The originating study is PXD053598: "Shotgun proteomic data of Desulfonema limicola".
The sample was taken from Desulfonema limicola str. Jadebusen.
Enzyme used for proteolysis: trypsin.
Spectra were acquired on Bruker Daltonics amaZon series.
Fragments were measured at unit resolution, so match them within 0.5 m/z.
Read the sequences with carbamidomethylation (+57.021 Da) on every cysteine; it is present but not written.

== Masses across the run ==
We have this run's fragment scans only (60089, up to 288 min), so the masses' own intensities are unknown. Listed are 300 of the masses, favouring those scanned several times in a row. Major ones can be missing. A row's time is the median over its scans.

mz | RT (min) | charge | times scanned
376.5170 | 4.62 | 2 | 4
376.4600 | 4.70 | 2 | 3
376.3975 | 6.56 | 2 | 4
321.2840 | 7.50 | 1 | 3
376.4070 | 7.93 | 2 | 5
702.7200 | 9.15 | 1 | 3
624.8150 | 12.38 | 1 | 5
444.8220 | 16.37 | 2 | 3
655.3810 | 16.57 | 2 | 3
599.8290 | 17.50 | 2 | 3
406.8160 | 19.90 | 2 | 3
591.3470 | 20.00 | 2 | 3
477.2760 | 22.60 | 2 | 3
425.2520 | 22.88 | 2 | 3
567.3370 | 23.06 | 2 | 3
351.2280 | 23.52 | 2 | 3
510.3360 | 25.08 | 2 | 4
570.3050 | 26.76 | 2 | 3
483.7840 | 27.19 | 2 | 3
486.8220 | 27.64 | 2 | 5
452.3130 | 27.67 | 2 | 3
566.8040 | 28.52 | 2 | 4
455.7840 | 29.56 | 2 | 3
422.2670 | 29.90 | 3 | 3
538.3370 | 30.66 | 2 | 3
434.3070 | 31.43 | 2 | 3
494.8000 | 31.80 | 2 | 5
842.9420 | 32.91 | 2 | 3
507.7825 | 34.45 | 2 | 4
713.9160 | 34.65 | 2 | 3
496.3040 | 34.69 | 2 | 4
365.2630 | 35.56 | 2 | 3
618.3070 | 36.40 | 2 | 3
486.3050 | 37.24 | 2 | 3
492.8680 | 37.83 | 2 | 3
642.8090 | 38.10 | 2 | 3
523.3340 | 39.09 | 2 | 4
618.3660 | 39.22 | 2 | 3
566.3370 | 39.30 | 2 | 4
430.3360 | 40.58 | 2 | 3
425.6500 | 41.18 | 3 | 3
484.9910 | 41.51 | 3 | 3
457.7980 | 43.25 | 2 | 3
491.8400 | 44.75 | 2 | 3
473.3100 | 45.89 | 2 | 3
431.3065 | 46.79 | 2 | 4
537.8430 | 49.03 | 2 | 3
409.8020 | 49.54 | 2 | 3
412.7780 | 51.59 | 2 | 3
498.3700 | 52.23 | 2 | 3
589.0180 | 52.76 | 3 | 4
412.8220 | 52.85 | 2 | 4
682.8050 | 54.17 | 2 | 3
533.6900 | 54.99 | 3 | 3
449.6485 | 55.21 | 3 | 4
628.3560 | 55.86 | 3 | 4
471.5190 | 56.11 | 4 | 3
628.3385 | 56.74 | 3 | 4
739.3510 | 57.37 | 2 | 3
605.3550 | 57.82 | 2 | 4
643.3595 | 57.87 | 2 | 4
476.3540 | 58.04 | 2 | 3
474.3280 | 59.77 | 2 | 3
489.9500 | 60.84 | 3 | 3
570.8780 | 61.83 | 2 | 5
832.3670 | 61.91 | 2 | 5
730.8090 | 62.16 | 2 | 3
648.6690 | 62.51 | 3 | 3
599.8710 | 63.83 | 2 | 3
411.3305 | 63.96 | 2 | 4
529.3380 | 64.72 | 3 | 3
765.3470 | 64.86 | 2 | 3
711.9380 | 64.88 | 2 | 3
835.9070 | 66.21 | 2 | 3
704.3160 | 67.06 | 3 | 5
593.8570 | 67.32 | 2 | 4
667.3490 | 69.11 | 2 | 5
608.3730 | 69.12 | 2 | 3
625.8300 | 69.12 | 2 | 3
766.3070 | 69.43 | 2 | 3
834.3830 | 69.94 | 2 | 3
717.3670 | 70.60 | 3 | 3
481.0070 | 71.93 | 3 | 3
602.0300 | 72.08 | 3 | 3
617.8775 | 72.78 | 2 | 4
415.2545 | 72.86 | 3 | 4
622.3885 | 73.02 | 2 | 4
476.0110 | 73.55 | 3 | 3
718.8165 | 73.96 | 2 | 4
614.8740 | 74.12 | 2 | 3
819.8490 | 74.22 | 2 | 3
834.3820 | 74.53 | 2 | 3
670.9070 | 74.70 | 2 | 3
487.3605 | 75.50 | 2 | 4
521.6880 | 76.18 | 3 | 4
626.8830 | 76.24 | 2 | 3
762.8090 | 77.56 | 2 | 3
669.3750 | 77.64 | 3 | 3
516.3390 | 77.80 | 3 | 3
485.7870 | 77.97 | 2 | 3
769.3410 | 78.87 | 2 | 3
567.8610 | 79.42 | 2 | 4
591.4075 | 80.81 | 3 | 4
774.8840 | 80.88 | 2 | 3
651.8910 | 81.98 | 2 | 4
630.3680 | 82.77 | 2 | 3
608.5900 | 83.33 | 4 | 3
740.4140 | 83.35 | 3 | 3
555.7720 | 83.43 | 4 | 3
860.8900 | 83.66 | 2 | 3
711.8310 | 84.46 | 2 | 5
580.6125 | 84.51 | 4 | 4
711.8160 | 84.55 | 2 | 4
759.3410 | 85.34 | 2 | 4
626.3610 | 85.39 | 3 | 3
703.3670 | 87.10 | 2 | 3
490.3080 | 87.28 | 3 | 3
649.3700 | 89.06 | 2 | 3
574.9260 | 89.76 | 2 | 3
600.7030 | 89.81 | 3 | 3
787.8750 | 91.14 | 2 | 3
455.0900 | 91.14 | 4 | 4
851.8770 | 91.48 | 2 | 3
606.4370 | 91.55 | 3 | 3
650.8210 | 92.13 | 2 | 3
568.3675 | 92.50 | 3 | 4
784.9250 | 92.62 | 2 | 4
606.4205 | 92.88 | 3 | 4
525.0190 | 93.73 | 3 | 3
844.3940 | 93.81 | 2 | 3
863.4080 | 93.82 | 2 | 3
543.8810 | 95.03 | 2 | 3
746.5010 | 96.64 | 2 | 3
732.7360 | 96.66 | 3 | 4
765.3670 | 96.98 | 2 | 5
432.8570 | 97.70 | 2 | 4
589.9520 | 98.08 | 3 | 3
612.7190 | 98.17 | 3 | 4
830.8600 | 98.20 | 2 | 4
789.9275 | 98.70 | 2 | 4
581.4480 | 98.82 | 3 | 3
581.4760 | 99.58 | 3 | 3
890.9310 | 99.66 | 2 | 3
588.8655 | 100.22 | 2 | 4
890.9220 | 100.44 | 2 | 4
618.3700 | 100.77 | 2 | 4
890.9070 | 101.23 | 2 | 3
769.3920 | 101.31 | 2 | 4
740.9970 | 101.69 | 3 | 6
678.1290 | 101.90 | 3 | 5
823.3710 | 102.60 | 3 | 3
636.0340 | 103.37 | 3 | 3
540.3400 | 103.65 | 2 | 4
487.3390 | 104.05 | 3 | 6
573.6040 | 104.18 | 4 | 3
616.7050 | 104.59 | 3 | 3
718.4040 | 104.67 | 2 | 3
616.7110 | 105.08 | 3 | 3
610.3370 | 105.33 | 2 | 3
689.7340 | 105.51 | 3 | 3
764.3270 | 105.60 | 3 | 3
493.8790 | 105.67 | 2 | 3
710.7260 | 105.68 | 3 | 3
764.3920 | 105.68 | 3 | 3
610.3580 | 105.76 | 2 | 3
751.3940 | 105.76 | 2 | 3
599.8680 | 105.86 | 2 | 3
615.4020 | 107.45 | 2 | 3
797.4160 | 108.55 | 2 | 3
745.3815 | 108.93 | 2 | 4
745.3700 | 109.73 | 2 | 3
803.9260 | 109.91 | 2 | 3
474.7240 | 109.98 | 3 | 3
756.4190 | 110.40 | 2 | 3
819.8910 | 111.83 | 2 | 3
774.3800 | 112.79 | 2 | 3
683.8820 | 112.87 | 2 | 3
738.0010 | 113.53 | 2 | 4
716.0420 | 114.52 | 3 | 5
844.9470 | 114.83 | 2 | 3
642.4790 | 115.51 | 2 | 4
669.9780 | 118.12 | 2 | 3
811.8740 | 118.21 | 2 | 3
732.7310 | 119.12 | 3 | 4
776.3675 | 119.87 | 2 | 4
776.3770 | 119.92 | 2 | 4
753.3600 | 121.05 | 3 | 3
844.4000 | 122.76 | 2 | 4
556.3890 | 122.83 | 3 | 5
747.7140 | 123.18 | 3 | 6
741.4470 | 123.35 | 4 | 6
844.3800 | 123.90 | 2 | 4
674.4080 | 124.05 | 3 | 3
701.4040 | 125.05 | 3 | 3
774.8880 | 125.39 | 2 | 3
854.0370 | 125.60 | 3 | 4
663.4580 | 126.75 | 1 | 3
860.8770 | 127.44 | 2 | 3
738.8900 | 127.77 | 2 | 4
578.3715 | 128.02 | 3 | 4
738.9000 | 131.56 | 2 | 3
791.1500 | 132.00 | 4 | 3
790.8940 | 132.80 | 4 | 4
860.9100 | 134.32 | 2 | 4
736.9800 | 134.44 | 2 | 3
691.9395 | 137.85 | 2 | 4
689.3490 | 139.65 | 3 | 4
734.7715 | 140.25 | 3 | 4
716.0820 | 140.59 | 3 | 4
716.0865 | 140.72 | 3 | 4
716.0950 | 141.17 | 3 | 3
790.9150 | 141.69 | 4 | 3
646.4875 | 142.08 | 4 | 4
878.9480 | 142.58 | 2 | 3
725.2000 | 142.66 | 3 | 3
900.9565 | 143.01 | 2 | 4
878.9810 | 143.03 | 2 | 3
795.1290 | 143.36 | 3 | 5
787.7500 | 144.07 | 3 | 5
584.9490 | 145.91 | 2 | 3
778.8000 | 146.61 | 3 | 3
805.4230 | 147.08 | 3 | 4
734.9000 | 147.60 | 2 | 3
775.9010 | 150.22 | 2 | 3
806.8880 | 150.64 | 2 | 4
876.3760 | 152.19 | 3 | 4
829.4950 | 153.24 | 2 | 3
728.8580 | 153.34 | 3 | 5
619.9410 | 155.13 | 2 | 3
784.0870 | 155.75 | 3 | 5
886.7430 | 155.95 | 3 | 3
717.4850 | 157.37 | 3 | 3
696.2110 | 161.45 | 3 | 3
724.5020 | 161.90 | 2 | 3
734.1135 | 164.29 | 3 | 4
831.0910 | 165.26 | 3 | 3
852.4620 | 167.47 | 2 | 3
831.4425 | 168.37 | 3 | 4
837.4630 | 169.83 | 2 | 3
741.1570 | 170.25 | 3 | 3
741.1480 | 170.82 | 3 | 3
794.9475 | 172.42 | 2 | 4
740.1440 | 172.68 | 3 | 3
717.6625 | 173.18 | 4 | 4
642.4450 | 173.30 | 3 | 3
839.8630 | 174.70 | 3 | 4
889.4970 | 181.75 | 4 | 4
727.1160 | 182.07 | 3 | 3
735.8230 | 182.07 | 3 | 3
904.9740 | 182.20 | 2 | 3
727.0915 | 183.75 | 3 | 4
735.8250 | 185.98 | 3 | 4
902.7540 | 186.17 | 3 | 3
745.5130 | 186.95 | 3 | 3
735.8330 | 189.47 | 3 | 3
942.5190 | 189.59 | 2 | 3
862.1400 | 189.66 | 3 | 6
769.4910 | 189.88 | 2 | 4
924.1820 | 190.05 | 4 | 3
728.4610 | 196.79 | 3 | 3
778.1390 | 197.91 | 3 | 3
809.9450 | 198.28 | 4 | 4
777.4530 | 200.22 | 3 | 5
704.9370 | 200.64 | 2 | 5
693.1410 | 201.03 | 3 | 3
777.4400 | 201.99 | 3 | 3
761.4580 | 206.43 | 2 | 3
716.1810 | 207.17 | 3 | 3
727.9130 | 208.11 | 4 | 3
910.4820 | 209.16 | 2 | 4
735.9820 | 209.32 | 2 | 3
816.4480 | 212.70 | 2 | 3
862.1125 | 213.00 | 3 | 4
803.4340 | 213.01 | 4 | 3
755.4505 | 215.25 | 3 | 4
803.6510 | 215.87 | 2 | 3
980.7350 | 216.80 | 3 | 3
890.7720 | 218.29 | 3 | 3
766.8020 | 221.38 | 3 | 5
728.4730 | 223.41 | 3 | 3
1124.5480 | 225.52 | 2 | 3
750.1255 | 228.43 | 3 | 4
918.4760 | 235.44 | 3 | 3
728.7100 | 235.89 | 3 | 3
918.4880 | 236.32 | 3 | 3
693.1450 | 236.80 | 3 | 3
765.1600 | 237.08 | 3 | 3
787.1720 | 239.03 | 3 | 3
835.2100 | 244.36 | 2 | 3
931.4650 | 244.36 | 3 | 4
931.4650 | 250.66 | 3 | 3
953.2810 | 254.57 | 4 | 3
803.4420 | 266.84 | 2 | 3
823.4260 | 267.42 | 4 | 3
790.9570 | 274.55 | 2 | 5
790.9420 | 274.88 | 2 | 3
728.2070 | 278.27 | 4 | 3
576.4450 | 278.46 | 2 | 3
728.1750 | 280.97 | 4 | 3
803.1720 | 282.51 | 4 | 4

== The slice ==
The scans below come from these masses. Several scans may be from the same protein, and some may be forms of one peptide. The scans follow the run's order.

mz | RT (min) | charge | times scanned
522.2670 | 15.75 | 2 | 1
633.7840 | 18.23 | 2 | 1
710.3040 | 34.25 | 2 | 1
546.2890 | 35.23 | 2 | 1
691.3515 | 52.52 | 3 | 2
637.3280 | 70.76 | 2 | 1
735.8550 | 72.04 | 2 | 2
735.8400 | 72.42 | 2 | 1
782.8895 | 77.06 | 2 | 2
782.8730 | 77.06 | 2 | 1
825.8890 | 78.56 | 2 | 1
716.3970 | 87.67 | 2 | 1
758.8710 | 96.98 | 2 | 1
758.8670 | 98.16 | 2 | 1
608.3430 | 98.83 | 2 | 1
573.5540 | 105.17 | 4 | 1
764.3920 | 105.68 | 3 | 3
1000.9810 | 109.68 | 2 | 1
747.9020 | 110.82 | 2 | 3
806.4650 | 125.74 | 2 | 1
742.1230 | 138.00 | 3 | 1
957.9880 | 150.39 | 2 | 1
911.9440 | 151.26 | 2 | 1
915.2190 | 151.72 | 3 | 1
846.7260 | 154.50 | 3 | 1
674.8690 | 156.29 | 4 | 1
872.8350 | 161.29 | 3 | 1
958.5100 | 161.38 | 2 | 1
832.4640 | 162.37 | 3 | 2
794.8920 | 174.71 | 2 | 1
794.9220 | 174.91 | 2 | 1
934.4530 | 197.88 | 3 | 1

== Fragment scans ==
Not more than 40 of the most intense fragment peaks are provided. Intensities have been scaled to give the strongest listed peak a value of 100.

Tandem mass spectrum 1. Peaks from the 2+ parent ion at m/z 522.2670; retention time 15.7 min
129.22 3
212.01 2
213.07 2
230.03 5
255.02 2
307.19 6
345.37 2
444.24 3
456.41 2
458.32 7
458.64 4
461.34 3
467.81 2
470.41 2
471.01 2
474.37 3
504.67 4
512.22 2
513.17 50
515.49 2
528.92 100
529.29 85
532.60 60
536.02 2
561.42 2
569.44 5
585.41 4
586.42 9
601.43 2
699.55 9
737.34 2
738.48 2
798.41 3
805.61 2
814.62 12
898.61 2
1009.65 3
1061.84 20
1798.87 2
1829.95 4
Rank 1: TKDLAAHCK
Estimated probability: 99%
Protein: Bifunctional protein FolD (folD, A0A975GHJ6)
Marked peaks:
529.29 → b5
513.17 → parent-H2O++
814.62 → y7
699.55 → y6
586.42 → y5
458.32 → b4
307.19 → y2
569.44 → y5-NH3
444.24 → y3
129.22 → y1-H2O
512.22 → b5-NH3
345.37 → b3
737.34 → b7
515.49 → y4

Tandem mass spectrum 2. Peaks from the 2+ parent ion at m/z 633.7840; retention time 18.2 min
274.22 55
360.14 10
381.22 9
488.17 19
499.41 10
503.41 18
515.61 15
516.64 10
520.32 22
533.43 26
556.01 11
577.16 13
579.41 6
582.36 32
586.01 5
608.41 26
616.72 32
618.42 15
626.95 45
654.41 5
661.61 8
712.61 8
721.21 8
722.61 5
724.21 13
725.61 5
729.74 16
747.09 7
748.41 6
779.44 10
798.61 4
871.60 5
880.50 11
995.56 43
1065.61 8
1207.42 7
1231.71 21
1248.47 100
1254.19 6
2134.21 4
Rank 1: NSGQTCVCANR
Estimated probability: 85%
Other possibilities: anything else [15%]
Protein: NADP-dependent succinate-semialdehyde dehydrogenase (gabD, A0A975B544)
Marked peaks:
533.43 → y9++
520.32 → y4
488.17 → b5
503.41 → y4-NH3
577.16 → y10++
880.50 → y7
360.14 → y3
779.44 → y6
1065.61 → y9

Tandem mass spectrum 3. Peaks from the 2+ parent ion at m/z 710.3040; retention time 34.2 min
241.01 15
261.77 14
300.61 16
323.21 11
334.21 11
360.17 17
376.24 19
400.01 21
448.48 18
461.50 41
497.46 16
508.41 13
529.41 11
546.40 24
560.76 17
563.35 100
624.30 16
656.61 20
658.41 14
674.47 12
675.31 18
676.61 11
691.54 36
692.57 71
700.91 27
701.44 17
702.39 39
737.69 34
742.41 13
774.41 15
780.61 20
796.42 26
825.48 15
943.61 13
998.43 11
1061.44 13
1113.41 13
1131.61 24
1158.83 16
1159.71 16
Rank 1: TCCSSSLYTANR
Estimated probability: 99%
Protein: Ferredoxin:CoB-CoM heterodisulfide reductase, subunit A (hdrA2, A0A975GIP3)
Marked peaks:
461.50 → y4
737.69 → y6
796.42 → b7
1131.61 → b10
701.44 → parent-H2O++
360.17 → y3
624.30 → y5
1158.83 → y10
998.43 → y9

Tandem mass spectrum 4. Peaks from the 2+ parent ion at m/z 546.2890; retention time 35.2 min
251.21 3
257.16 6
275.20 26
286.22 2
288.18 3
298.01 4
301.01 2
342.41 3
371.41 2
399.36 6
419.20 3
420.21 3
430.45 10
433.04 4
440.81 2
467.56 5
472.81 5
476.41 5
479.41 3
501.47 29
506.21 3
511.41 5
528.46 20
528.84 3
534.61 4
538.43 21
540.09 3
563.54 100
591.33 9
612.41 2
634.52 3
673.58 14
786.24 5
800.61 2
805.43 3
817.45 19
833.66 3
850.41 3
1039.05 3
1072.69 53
Rank 1: ASFLGDPEKK
Estimated probability: 95%
Protein: Leucine-binding domain-containing protein (dnl_27490, A0A975GGK8)
Marked peaks:
501.47 → y4
275.20 → y2
817.45 → b8
673.58 → y6
591.33 → b6
476.41 → b5
467.56 → y8++
419.20 → b4
288.18 → b3-H2O

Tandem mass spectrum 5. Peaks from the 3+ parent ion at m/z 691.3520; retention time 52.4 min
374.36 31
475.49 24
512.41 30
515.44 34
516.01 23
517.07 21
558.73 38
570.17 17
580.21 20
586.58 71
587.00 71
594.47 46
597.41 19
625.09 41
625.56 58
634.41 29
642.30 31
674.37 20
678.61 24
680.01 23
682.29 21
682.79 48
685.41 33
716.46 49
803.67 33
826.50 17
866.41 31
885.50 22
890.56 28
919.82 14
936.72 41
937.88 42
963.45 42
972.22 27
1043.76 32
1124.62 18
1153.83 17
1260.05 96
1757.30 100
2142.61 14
Rank 1: SIDPNDKDASPESAVATVKK
Estimated probability: 99%
Protein: Acetyl-CoA decarbonylase/synthase complex, subunit delta (cdhD, A0A975B9A4)
Marked peaks:
1757.30 → y17
586.58 → y17+++
716.46 → y7
594.47 → y12++
963.45 → b19++
936.72 → y18++
625.09 → y18+++
558.73 → y11++
515.44 → y10++
803.67 → y8
685.41 → parent-H2O+++
1043.76 → b10
642.30 → b6
374.36 → y3
890.56 → b18-H2O++
475.49 → y4
885.50 → b8

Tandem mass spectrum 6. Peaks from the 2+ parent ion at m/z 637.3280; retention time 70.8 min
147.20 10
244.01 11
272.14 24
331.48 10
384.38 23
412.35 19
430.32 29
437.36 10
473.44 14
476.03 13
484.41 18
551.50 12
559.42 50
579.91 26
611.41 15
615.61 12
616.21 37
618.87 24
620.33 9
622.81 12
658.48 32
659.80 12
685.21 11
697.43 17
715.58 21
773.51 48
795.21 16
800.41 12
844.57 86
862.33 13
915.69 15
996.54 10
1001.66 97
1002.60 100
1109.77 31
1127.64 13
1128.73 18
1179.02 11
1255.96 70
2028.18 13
Rank 1: DGVSAADVNNALK
Estimated probability: 99%
Protein: Glyceraldehyde-3-phosphate dehydrogenase (gap, A0A975GEV8)
Marked peaks:
1002.60 → y10
844.57 → y8
559.42 → y5
773.51 → y7
616.21 → b7
658.48 → y6
430.32 → b5
579.91 → y12++
272.14 → b3
715.58 → b8
412.35 → b5-H2O
697.43 → b8-H2O
915.69 → y9
1127.64 → b12
551.50 → y11++
147.20 → y1
996.54 → b11-H2O
331.48 → y3

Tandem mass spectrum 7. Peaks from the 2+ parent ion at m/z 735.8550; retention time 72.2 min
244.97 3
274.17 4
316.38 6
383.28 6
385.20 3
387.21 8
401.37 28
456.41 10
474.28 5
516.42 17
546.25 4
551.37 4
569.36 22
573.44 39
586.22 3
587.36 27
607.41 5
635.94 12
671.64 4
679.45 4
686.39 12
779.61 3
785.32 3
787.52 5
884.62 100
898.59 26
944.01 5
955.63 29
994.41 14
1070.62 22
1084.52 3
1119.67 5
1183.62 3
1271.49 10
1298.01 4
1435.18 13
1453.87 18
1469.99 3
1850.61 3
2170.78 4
Rank 1: LSADEAPTLGDPER
Estimated probability: 99%
Protein: Acetyl-CoA decarbonylase/synthase complex, subunit delta (cdhD, A0A975B9A4)
Marked peaks:
884.62 → y8
573.44 → y5
955.63 → y9 or b10
401.37 → y3
587.36 → b6
898.59 → b9
1070.62 → b11
569.36 → b6-H2O
516.42 → y4 or b5
686.39 → y6
635.94 → y12++
387.21 → b4
383.28 → y3-H2O
787.52 → y7
679.45 → y13++
1084.52 → y10

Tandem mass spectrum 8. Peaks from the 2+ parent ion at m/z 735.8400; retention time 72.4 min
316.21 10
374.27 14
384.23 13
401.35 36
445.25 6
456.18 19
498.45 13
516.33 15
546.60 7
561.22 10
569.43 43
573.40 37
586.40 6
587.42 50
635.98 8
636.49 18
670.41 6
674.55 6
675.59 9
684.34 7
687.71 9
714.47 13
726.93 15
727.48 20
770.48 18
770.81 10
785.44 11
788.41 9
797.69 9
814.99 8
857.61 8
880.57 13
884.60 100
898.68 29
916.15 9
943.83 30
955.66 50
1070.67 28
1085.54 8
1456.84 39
The same precursor as scan 7 and at about the same time. Recurring here: that scan's b6, b9, b11, y3, y5, y8 and y12++.
Rank 1: LSADEAPTLGDPER
Estimated probability: 99%
Protein: Acetyl-CoA decarbonylase/synthase complex, subunit delta (cdhD, A0A975B9A4)
Marked peaks:
884.60 → y8
955.66 → y9
587.42 → b6
569.43 → b6-H2O
573.40 → y5
401.35 → y3
898.68 → b9
1070.67 → b11
770.48 → y7-NH3
726.93 → parent-H2O++
516.33 → y4 or b5
880.57 → b9-H2O
384.23 → y3-NH3
498.45 → b5-H2O or y4-H2O
785.44 → b8
635.98 → y12++
684.34 → b7
670.41 → y13-H2O++

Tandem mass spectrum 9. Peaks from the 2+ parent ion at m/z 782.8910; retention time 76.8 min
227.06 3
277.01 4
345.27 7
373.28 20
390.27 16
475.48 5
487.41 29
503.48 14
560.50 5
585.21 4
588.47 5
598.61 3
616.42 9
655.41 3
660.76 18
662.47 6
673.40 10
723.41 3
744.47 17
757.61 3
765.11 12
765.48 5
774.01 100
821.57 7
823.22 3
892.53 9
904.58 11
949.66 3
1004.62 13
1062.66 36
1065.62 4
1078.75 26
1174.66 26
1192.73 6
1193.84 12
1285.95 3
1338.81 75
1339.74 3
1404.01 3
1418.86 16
Rank 1: ILYIGTCAGENPEK
Estimated probability: 99%
Protein: DsrE/F-like protein domain-containing protein (dnl_49470, A0A975BC69)
Marked peaks:
774.01 → parent-H2O++
1338.81 → y12
1062.66 → y10
487.41 → y4
1174.66 → b11-H2O
1078.75 → b10
373.28 → y3
744.47 → y7
390.27 → b3
1418.86 → b13
503.48 → b4
904.58 → y8
673.40 → y6
892.53 → b8
616.42 → y5
821.57 → b7
1192.73 → b11
475.48 → a4
588.47 → y11++
560.50 → b5
1339.74 → y12 M+1
949.66 → b9
655.41 → y6-H2O
598.61 → y5-H2O

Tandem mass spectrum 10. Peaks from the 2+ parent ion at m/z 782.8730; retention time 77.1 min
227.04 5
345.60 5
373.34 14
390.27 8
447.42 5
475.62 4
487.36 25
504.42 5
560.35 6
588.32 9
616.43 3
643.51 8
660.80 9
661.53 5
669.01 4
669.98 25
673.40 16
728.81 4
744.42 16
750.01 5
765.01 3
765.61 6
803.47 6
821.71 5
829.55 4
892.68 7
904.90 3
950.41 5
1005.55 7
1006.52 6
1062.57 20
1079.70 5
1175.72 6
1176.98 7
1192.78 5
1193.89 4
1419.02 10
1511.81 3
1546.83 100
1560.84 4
The same precursor as scan 9 and at about the same time. The peaks in common include that scan's b11, y3, y4, y5, y6, y7, y10 and y11++.
Rank 1: ILYIGTCAGENPEK
Estimated probability: 99%
Protein: DsrE/F-like protein domain-containing protein (dnl_49470, A0A975BC69)
Marked peaks:
487.36 → y4
669.98 → y12++
1062.57 → y10
744.42 → y7
673.40 → y6
373.34 → y3
660.80 → y12-H2O++
588.32 → y11++
643.51 → b6-H2O
390.27 → b3
1005.55 → y9
892.68 → b8
560.35 → b5
803.47 → b7-H2O
661.53 → b6
1192.78 → b11
821.71 → b7
1193.89 → b11 M+1
616.43 → y5

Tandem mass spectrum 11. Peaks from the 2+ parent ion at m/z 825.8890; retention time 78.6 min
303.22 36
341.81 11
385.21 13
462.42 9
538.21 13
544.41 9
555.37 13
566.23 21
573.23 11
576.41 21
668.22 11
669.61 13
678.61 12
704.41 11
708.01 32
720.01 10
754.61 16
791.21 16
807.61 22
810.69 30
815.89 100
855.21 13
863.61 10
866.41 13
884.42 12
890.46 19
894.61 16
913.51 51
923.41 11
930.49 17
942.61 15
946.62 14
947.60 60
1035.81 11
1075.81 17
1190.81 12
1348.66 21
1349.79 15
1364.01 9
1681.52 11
Rank 1: SGLMTTIHAYTGDQR
Estimated probability: 75%
Other possibilities: anything else [25%]
Protein: Glyceraldehyde-3-phosphate dehydrogenase (gap, A0A975GEV8), if the peptide is right
Marked peaks:
947.60 → y8
303.22 → y2
810.69 → y7
1348.66 → b13
576.41 → y5
930.49 → y8-NH3
1075.81 → b10
894.61 → b9-H2O
1349.79 → b13 M+1
704.41 → b7
462.42 → a5

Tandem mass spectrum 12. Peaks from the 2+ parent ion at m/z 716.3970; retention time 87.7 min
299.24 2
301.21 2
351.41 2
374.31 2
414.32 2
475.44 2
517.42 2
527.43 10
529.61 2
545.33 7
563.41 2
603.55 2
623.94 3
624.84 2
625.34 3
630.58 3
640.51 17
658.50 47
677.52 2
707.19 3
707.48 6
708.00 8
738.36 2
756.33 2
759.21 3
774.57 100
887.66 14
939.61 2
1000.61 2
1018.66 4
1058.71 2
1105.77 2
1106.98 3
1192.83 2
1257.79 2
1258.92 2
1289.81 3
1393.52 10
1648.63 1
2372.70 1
Rank 1: AAALSMIPTTTGAAR
Estimated probability: 99%
Protein: Glyceraldehyde-3-phosphate dehydrogenase (gap, A0A975GEV8)
Marked peaks:
774.57 → y8
658.50 → b7
640.51 → b7-H2O
887.66 → y9
527.43 → b6-H2O
545.33 → b6
707.48 → parent-H2O++
1018.66 → y10
630.58 → a7
1289.81 → y13
414.32 → b5
1257.79 → b14
517.42 → a6
1000.61 → y10-H2O
374.31 → y4
475.44 → y5
677.52 → y7
1058.71 → b11
939.61 → b10-H2O

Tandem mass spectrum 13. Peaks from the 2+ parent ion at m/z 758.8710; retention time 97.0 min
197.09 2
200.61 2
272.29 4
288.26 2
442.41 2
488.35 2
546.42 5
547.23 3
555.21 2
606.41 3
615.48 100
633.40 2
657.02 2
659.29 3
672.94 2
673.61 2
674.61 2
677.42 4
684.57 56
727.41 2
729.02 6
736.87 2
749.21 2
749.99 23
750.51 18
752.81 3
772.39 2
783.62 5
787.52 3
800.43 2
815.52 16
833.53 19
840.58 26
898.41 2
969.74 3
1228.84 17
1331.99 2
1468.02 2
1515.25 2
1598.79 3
Rank 1: WTPYEGVPVSEPR
Estimated probability: 99%
Protein: GAF sensor domain-containing protein (dnl_27440, A0A975B7S1)
Marked peaks:
615.48 → y11++
684.57 → y6
840.58 → y8
749.99 → parent-H2O++
833.53 → b7
815.52 → b7-H2O
783.62 → y7
677.42 → b5
272.29 → y2
659.29 → b5-H2O
969.74 → y9
606.41 → y11-H2O++
488.35 → y4
288.26 → b2

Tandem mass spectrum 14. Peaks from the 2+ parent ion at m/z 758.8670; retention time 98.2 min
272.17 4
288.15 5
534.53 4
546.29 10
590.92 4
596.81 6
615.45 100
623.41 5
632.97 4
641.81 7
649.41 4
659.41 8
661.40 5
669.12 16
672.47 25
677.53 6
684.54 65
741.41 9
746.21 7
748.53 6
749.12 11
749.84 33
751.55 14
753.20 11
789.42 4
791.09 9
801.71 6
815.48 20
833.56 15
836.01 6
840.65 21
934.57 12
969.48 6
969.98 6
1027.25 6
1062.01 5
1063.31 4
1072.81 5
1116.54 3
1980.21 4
Same precursor as scan 13. The peaks in common include scan 13's b2, b5, b7, y2, y6, y8 and y11++.
Rank 1: WTPYEGVPVSEPR
Estimated probability: 99%
Protein: GAF sensor domain-containing protein (dnl_27440, A0A975B7S1)
Marked peaks:
615.45 → y11++
684.54 → y6
749.84 → parent-H2O++
840.65 → y8
815.48 → b7-H2O
833.56 → b7
659.41 → b5-H2O
677.53 → b5
288.15 → b2
272.17 → y2
649.41 → a5
1116.54 → b10

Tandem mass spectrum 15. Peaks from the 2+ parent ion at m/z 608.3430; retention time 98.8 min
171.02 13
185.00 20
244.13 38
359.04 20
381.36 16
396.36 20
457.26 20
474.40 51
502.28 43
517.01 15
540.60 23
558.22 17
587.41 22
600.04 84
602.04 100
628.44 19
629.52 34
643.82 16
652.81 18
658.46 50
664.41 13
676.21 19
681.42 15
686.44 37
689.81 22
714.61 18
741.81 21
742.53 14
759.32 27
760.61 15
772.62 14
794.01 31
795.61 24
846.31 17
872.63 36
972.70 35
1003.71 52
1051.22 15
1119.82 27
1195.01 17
Rank 1: VIMITALDDPK
Estimated probability: 99%
Protein: Chemotaxis protein (cheY5, A0A975GHL1)
Marked peaks:
1003.71 → y9
474.40 → y4
658.46 → y6
502.28 → y9++
244.13 → y2
872.63 → y8
972.70 → b9
629.52 → b6
759.32 → y7
587.41 → y5
457.26 → b4 or y4-NH3
714.61 → a7
742.53 → b7

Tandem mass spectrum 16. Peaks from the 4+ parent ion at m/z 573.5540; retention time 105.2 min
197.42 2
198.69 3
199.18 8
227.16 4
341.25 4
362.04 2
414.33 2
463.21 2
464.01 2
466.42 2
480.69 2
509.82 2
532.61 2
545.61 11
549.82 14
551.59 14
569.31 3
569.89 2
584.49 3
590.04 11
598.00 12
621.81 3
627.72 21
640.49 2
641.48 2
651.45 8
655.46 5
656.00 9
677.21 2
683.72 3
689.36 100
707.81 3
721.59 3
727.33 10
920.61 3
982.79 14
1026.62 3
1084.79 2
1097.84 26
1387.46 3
Rank 1: ILNAIDPDKDVDGFHPVNVGR
Estimated probability: 99%
Protein: Bifunctional protein FolD (folD, A0A975GHJ6)
Marked peaks:
689.36 → y19+++
1097.84 → y10
627.72 → y17+++
982.79 → y9
551.59 → y15+++
598.00 → b11++
590.04 → y16+++ or y11-H2O++
545.61 → y15-H2O+++ or b15-NH3+++
651.45 → y18+++
199.18 → a2
655.46 → b12++
341.25 → b3
227.16 → b2
569.31 → parent-H2O++++
640.49 → b6

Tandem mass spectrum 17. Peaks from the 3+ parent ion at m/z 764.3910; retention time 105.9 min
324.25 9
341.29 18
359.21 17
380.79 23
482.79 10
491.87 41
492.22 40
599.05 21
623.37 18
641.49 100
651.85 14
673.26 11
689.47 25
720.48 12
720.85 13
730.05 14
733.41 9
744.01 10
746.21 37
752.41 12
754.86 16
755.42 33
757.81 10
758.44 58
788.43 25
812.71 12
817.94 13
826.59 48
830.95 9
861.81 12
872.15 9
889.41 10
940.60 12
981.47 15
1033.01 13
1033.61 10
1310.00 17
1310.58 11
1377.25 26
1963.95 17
Rank 1: ILNAIDPDKDVDGFHPVNVGR
Estimated probability: 98%
Protein: Bifunctional protein FolD (folD, A0A975GHJ6)
Marked peaks:
641.49 → y6
758.44 → parent-H2O+++
826.59 → y15++
491.87 → y9++
689.47 → y19+++
599.05 → y11++
623.37 → b6-NH3 or y6-H2O
341.29 → b3
1310.00 → b12
981.47 → b18++
1033.01 → y19++
720.48 → y13++ or b7-NH3
940.60 → y17++
757.81 → b14++
324.25 → b3-NH3

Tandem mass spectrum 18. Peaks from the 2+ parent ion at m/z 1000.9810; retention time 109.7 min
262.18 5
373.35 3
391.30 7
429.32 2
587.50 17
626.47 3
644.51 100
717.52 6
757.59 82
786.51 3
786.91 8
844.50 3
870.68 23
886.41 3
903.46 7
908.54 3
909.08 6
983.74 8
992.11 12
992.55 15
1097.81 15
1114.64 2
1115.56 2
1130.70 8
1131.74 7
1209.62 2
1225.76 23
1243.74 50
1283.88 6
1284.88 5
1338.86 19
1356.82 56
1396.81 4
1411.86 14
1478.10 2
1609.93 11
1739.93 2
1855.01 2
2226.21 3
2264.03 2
Rank 1: IAEDCQGENLILGPVEDK with an M+1 precursor
Estimated probability: 90%
Other possibilities: IAEDCQGEN[+0.9840]LILGPVEDK [5%]
Protein: Acetyl-CoA decarbonylase/synthase complex, subunit delta (cdhD, A0A975B9A4)
Marked peaks for the first candidate:
644.51 → y6
757.59 → y7
1356.82 → b12
1243.74 → b11
870.68 → y8
1225.76 → b11-H2O
1338.86 → b12-H2O
587.50 → y5
1097.81 → y10
1411.86 → y13
1609.93 → b15
983.74 → y9
1130.70 → b10
903.46 → b8
391.30 → y3
717.52 → b6
1283.88 → y12
1284.88 → y12 M+1
262.18 → y2
1396.81 → b13-NH3
908.54 → y16++
626.47 → y6-H2O
786.51 → y14++
886.41 → b8-NH3
373.35 → y3-H2O
429.32 → b4

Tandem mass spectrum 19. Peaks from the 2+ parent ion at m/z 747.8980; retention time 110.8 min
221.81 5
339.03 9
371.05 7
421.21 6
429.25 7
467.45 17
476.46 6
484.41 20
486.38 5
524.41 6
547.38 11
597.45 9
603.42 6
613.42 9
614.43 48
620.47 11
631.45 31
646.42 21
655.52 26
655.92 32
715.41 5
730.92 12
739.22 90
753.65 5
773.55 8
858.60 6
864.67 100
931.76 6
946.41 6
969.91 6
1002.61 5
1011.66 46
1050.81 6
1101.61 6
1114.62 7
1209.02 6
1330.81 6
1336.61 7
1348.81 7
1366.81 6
Rank 1: GQQGLFPFGSVTEK
Estimated probability: 95%
Protein: Universal stress protein, UspA-like (dnl_26750, A0A975B7R3)
Marked peaks:
864.67 → y8
739.22 → parent-H2O++
614.43 → b6-NH3
1011.66 → y9
631.45 → b6
655.52 → y12++
646.42 → y12-H2O++
484.41 → b5
467.45 → b5-NH3
620.47 → y6
613.42 → b6-H2O
1348.81 → b13
1330.81 → b13-H2O
476.46 → y4
858.60 → b8-NH3
1101.61 → b11-NH3
1002.61 → b10-NH3

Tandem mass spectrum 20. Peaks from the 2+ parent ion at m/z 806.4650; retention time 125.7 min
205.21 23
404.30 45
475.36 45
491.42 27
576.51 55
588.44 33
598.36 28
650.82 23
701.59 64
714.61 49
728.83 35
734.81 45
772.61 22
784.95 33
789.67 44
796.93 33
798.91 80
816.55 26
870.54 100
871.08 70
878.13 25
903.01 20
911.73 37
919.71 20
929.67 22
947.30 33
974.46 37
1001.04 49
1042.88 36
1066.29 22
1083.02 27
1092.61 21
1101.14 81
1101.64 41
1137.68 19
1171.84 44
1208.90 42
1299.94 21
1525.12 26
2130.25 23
Rank 1: ALKQELLDILACPK
Estimated probability: 99%
Protein: UPF0434 protein dnl_32860 (dnl_32860, A0A975GH79)
Marked peaks:
701.59 → y6
714.61 → y12++
404.30 → y3
475.36 → y4
1171.84 → y10
1208.90 → b11
911.73 → b8
1042.88 → y9
588.44 → y5
816.55 → y7
650.82 → y11++
929.67 → y8
1299.94 → y11
1137.68 → b10

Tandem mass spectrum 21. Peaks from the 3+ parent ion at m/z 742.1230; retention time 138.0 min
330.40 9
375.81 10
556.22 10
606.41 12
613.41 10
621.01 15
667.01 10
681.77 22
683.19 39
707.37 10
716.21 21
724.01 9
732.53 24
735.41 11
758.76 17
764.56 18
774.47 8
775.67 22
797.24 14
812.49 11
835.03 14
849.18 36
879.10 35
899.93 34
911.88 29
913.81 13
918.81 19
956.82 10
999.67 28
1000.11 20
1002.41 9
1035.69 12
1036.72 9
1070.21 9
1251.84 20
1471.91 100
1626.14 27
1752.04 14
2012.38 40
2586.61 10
Rank 1: unassigned

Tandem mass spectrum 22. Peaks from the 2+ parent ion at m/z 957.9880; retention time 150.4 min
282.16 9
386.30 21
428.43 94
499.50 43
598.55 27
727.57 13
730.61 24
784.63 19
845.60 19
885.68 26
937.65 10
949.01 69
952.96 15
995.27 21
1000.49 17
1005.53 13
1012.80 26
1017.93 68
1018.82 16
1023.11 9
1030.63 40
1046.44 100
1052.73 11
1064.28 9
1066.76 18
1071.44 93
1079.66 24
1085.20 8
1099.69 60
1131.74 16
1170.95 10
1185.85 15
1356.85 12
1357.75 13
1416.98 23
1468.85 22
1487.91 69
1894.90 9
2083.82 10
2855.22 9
Rank 1: AFIDLGIDGGATGDIAPIAK
Estimated probability: 90%
Protein: Acetyl-CoA decarbonylase/synthase complex, subunit delta (cdhD, A0A975B9A4)
Marked peaks:
428.43 → y4
949.01 → parent-H2O++
1487.91 → b16
499.50 → y5
1030.63 → b11
885.68 → y9
1012.80 → b11-H2O
730.61 → b7
1416.98 → b15
1468.85 → y16
784.63 → y8
845.60 → b8
1131.74 → b12
1185.85 → y13
727.57 → y7
1052.73 → y12-H2O

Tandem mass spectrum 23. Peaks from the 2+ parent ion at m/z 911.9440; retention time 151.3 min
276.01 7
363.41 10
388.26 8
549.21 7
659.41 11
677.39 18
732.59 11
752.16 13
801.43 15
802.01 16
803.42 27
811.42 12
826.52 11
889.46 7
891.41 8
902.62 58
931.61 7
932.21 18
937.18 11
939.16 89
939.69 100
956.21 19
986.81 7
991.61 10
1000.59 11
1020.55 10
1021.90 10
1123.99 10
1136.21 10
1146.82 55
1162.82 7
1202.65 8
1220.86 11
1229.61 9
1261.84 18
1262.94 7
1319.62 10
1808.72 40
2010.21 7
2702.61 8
Rank 1: GYVELDPFVAEVDIEK
Estimated probability: 99%
Protein: Ferredoxin:CoB-CoM heterodisulfide reductase, subunit A (hdrA2, A0A975GIP3)
Marked peaks:
902.62 → y8
1146.82 → y10
803.42 → y7
1261.84 → y11
677.39 → b6
802.01 → y14++
732.59 → y6
1220.86 → b11
659.41 → b6-H2O
1020.55 → b9
1319.62 → b12
1202.65 → b11-H2O
1262.94 → y11 M+1
276.01 → y2

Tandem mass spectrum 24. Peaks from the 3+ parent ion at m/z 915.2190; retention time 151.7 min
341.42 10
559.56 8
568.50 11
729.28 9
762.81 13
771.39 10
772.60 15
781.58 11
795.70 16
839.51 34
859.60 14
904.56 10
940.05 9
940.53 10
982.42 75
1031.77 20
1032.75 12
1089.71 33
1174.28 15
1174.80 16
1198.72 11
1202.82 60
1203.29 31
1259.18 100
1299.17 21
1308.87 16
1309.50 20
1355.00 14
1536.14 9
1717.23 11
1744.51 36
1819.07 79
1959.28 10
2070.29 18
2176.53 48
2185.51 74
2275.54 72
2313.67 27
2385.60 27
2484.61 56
Rank 1: KVLGAVNVPLIVWGVGNPQKDEAVLK
Estimated probability: 99%
Protein: Acetyl-CoA decarbonylase/synthase complex, subunit delta (cdhD, A0A975B9A4)
Marked peaks:
1259.18 → y24++
982.42 → y18++
2185.51 → b21
2275.54 → y21
2484.61 → b24
2176.53 → y20
2385.60 → b23
1031.77 → y19++
772.60 → b22+++
1355.00 → y13
781.58 → b8
568.50 → b6
1717.23 → b17
1198.72 → y11
341.42 → b3
771.39 → y14++
729.28 → b21+++
559.56 → y5

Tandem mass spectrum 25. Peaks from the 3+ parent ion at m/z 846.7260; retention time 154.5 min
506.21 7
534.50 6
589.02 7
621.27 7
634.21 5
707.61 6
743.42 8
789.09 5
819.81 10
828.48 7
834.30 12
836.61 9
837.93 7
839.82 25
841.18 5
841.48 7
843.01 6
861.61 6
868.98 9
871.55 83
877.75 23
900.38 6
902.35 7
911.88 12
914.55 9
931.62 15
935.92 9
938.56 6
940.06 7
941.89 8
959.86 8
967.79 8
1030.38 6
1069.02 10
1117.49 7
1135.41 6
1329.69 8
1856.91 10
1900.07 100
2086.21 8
Rank 1: VIIDPTTGGLGYGMEYSYSVMER
Estimated probability: 90%
Protein: Acetyl-CoA decarbonylase/synthase complex, subunit delta (cdhD, A0A975B9A4)
Marked peaks:
1900.07 → y17
871.55 → y7
877.75 → b17++
834.30 → y14-H2O++ or b16++
868.98 → b17-H2O++
836.61 → b9-H2O
959.86 → b18++
2086.21 → b20-H2O
967.79 → b10
900.38 → y16++
843.01 → y14++
534.50 → y4
841.18 → parent-H2O+++

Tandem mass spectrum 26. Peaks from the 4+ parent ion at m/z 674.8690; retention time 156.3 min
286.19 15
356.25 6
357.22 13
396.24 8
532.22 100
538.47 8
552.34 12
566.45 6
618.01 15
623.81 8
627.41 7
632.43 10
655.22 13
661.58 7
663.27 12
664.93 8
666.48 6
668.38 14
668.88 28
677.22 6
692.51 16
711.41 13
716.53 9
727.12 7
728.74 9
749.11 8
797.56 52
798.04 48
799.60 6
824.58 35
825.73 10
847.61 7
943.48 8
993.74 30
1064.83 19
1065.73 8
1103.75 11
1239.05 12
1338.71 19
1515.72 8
Rank 1: LIYEIKDDIPIMLIDEAKPLPEK
Estimated probability: 90%
Protein: UPF0434 protein dnl_32860 (dnl_32860, A0A975GH79)
Marked peaks:
532.22 → y14+++
797.56 → y14++
824.58 → y21+++
993.74 → b17++
692.51 → y12++
618.01 → y11-H2O++
711.41 → y6
552.34 → b9++
1103.75 → b9
632.43 → b5
749.11 → y13++
847.61 → a7
727.12 → y19+++
566.45 → y5-NH3

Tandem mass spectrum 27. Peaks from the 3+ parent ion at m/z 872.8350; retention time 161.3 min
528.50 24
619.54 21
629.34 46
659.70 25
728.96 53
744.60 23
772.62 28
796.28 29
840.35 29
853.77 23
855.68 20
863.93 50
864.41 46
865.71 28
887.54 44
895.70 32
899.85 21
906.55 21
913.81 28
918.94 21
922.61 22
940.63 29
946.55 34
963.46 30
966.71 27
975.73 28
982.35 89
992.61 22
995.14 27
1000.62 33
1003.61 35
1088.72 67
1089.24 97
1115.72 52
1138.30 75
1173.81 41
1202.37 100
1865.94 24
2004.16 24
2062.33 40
Rank 1: VLGAVNVPLIVWGVGNPQKDEAVLK with an M+1 precursor
Estimated probability: 70%
Other possibilities: VLGAVN[+0.9840]VPLIVWGVGNPQKDEAVLK [10%]; VLGAVNVPLIVWGVGN[+0.9840]PQKDEAVLK [5%]; anything else [15%]
Protein: Acetyl-CoA decarbonylase/synthase complex, subunit delta (cdhD, A0A975B9A4)
Marked peaks for the first candidate:
1202.37 → y23++
982.35 → y18++
1138.30 → y21++
1088.72 → y20++
728.96 → b15-H2O++
1173.81 → y22++
2062.33 → y19
659.70 → b13++
1865.94 → y17

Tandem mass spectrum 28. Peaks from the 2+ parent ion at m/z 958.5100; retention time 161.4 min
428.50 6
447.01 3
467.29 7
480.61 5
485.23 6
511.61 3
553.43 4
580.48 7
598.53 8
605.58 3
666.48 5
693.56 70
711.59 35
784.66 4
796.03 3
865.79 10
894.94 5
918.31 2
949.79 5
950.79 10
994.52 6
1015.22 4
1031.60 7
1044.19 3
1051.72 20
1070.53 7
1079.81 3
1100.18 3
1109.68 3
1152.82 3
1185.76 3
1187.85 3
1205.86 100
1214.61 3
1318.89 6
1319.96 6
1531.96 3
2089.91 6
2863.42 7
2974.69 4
Rank 1: AGGTVVLLPGGEIFTSLER
Estimated probability: 90%
Protein: C4-TRAP dicarboxylate transporter periplasmatic binding protein (dctP4, A0A975BCH9)
Marked peaks:
1205.86 → y11
693.56 → b8-H2O
711.59 → b8
1051.72 → y9 or b12
865.79 → b10 or y7
598.53 → b7
467.29 → b6-H2O
580.48 → b7-H2O
485.23 → b6
994.52 → y8
1319.96 → y12 M+1
1318.89 → y12
949.79 → parent-H2O++
605.58 → y5
1187.85 → y11-H2O

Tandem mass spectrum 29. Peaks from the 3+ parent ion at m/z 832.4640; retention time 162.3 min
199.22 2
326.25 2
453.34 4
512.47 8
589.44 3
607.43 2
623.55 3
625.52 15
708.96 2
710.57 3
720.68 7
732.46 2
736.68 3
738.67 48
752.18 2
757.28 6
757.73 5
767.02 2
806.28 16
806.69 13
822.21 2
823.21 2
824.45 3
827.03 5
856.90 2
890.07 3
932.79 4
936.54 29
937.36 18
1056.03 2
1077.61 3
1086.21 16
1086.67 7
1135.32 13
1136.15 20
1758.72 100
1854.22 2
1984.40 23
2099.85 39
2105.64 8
Rank 1: ILVADLLPEDDIQKPVLAEYIK
Estimated probability: 90%
Protein: Leucine-binding domain-containing protein (dnl_27490, A0A975GGK8)
Marked peaks:
738.67 → b7
1984.40 → y17
625.52 → b6
1135.32 → y20++
512.47 → b5
720.68 → b7-H2O
757.28 → y20+++
932.79 → y8
736.68 → y6
623.55 → y5
708.96 → y12++
326.25 → b3
1854.22 → y16-NH3
607.43 → b6-H2O

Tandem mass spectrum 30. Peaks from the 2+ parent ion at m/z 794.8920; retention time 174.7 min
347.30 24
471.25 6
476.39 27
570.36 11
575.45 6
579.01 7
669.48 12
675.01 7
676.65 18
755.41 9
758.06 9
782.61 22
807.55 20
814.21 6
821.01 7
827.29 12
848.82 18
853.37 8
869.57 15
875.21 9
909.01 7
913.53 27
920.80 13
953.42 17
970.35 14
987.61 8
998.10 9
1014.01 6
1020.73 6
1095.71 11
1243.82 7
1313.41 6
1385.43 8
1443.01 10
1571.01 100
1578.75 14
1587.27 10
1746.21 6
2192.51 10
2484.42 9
Rank 1: DPEEVVLMTVESIK
Estimated probability: 99%
Protein: GAF sensor domain-containing protein (dnl_27440, A0A975B7S1)
Marked peaks:
913.53 → b8
476.39 → y4
347.30 → y3
782.61 → b7
807.55 → y7
676.65 → y6
920.80 → y8
669.48 → b6
570.36 → b5
1095.71 → b10-H2O
1443.01 → b13
471.25 → b4
575.45 → y5

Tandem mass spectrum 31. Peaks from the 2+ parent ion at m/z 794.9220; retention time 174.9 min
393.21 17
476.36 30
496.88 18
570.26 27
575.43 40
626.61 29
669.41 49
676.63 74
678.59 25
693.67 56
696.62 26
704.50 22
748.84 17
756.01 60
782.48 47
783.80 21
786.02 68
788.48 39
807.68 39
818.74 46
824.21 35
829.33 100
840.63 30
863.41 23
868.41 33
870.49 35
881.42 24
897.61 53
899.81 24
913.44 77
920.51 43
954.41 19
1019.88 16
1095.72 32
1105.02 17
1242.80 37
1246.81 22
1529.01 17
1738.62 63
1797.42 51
Same precursor as scan 30 and at about the same time. Shared peaks include scan 30's b6, b7, b8, y4, y5, y6, y7 and y8.
Rank 1: DPEEVVLMTVESIK
Estimated probability: 99%
Protein: GAF sensor domain-containing protein (dnl_27440, A0A975B7S1)
Marked peaks:
913.44 → b8
676.63 → y6
786.02 → parent-H2O++
669.41 → b6
782.48 → b7
920.51 → y8
575.43 → y5
807.68 → y7
1242.80 → b11
1095.72 → b10-H2O
476.36 → y4
570.26 → b5
1019.88 → y9

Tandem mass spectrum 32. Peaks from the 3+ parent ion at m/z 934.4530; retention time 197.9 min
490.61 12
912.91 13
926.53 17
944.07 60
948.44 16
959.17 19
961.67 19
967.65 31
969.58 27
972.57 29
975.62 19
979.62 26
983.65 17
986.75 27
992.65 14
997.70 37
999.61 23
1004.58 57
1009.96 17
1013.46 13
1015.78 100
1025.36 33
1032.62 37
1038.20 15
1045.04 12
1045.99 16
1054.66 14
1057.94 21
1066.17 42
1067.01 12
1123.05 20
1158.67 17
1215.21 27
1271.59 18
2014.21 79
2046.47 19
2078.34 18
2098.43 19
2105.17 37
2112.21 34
Rank 1: not identified

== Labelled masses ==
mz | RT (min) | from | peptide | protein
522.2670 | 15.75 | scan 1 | TKDLAAHCK | folD
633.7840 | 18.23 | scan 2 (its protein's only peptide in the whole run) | NSGQTCVCANR | gabD (rests on one peptide)
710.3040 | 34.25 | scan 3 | TCCSSSLYTANR | hdrA2
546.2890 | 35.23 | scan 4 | ASFLGDPEKK | Leucine-binding domain-containing protein (A0A975GGK8)
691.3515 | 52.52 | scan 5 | SIDPNDKDASPESAVATVKK | cdhD
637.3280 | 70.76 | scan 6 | DGVSAADVNNALK | gap
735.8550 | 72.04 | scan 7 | LSADEAPTLGDPER | cdhD
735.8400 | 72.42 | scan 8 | LSADEAPTLGDPER | cdhD
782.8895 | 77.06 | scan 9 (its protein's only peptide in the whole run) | ILYIGTCAGENPEK | DsrE/F-like protein domain-containing protein (A0A975BC69) (rests on one peptide)
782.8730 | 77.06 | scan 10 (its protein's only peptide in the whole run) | ILYIGTCAGENPEK | DsrE/F-like protein domain-containing protein (A0A975BC69) (rests on one peptide)
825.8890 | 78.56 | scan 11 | SGLMTTIHAYTGDQR (uncertain) | gap, if the peptide is right
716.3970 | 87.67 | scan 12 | AAALSMIPTTTGAAR | gap
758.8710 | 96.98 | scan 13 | WTPYEGVPVSEPR | GAF sensor domain-containing protein (A0A975B7S1)
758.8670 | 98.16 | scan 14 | WTPYEGVPVSEPR | GAF sensor domain-containing protein (A0A975B7S1)
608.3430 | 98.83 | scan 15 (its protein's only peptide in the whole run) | VIMITALDDPK | cheY5 (rests on one peptide)
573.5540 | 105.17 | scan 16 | ILNAIDPDKDVDGFHPVNVGR | folD
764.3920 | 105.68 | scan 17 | ILNAIDPDKDVDGFHPVNVGR | folD
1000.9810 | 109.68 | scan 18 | IAEDCQGENLILGPVEDK with an M+1 precursor | cdhD
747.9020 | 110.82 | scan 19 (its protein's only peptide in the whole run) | GQQGLFPFGSVTEK | Universal stress protein, UspA-like (A0A975B7R3) (rests on one peptide)
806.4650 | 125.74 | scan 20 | ALKQELLDILACPK | UPF0434 protein dnl_32860 (A0A975GH79)
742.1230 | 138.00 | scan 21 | not assigned | -
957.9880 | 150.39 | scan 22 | AFIDLGIDGGATGDIAPIAK | cdhD
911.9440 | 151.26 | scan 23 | GYVELDPFVAEVDIEK | hdrA2
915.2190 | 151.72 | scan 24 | KVLGAVNVPLIVWGVGNPQKDEAVLK | cdhD
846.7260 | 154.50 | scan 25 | VIIDPTTGGLGYGMEYSYSVMER | cdhD
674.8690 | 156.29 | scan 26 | LIYEIKDDIPIMLIDEAKPLPEK | UPF0434 protein dnl_32860 (A0A975GH79)
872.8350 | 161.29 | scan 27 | VLGAVNVPLIVWGVGNPQKDEAVLK with an M+1 precursor (uncertain) | cdhD
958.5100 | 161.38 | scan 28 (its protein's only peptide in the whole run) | AGGTVVLLPGGEIFTSLER | dctP4 (rests on one peptide)
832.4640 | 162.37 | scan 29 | ILVADLLPEDDIQKPVLAEYIK | Leucine-binding domain-containing protein (A0A975GGK8)
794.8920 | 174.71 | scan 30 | DPEEVVLMTVESIK | GAF sensor domain-containing protein (A0A975B7S1)
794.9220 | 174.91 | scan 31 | DPEEVVLMTVESIK | GAF sensor domain-containing protein (A0A975B7S1)
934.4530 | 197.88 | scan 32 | not assigned | -

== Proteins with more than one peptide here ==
- Scans 1, 16 and 17: 2 peptides of Bifunctional protein FolD (folD, A0A975GHJ6). These scans cover residues 110-130 and 199-207 of its 302 residues.
- Scans 3 and 23: 2 peptides of Ferredoxin:CoB-CoM heterodisulfide reductase, subunit A (hdrA2, A0A975GIP3). These scans cover residues 380-391 and 550-565 of its 644 residues.
- Scans 4 and 29: 2 peptides of Leucine-binding domain-containing protein (dnl_27490, A0A975GGK8). These scans cover residues 42-51 and 277-298 of its 382 residues.
- Scans 5, 7, 8, 18, 22, 24, 25 and 27: 7 peptides of Acetyl-CoA decarbonylase/synthase complex, subunit delta (cdhD, A0A975B9A4). These scans cover residues 98-142, 144-161, 205-227, 260-273 and 307-326 of its 519 residues.
- Scans 6 and 12: 2 peptides of Glyceraldehyde-3-phosphate dehydrogenase (gap, A0A975GEV8). These scans cover residues 200-214 and 251-263 of its 334 residues. Scan 11 may belong here too.
- Scans 13, 14, 30 and 31: 2 peptides of GAF sensor domain-containing protein (dnl_27440, A0A975B7S1). These scans cover residues 23-36 and 188-200 of its 201 residues.
- Scans 20 and 26: 2 peptides of UPF0434 protein dnl_32860 (dnl_32860, A0A975GH79). These scans cover residues 2-15 and 36-58 of its 58 residues.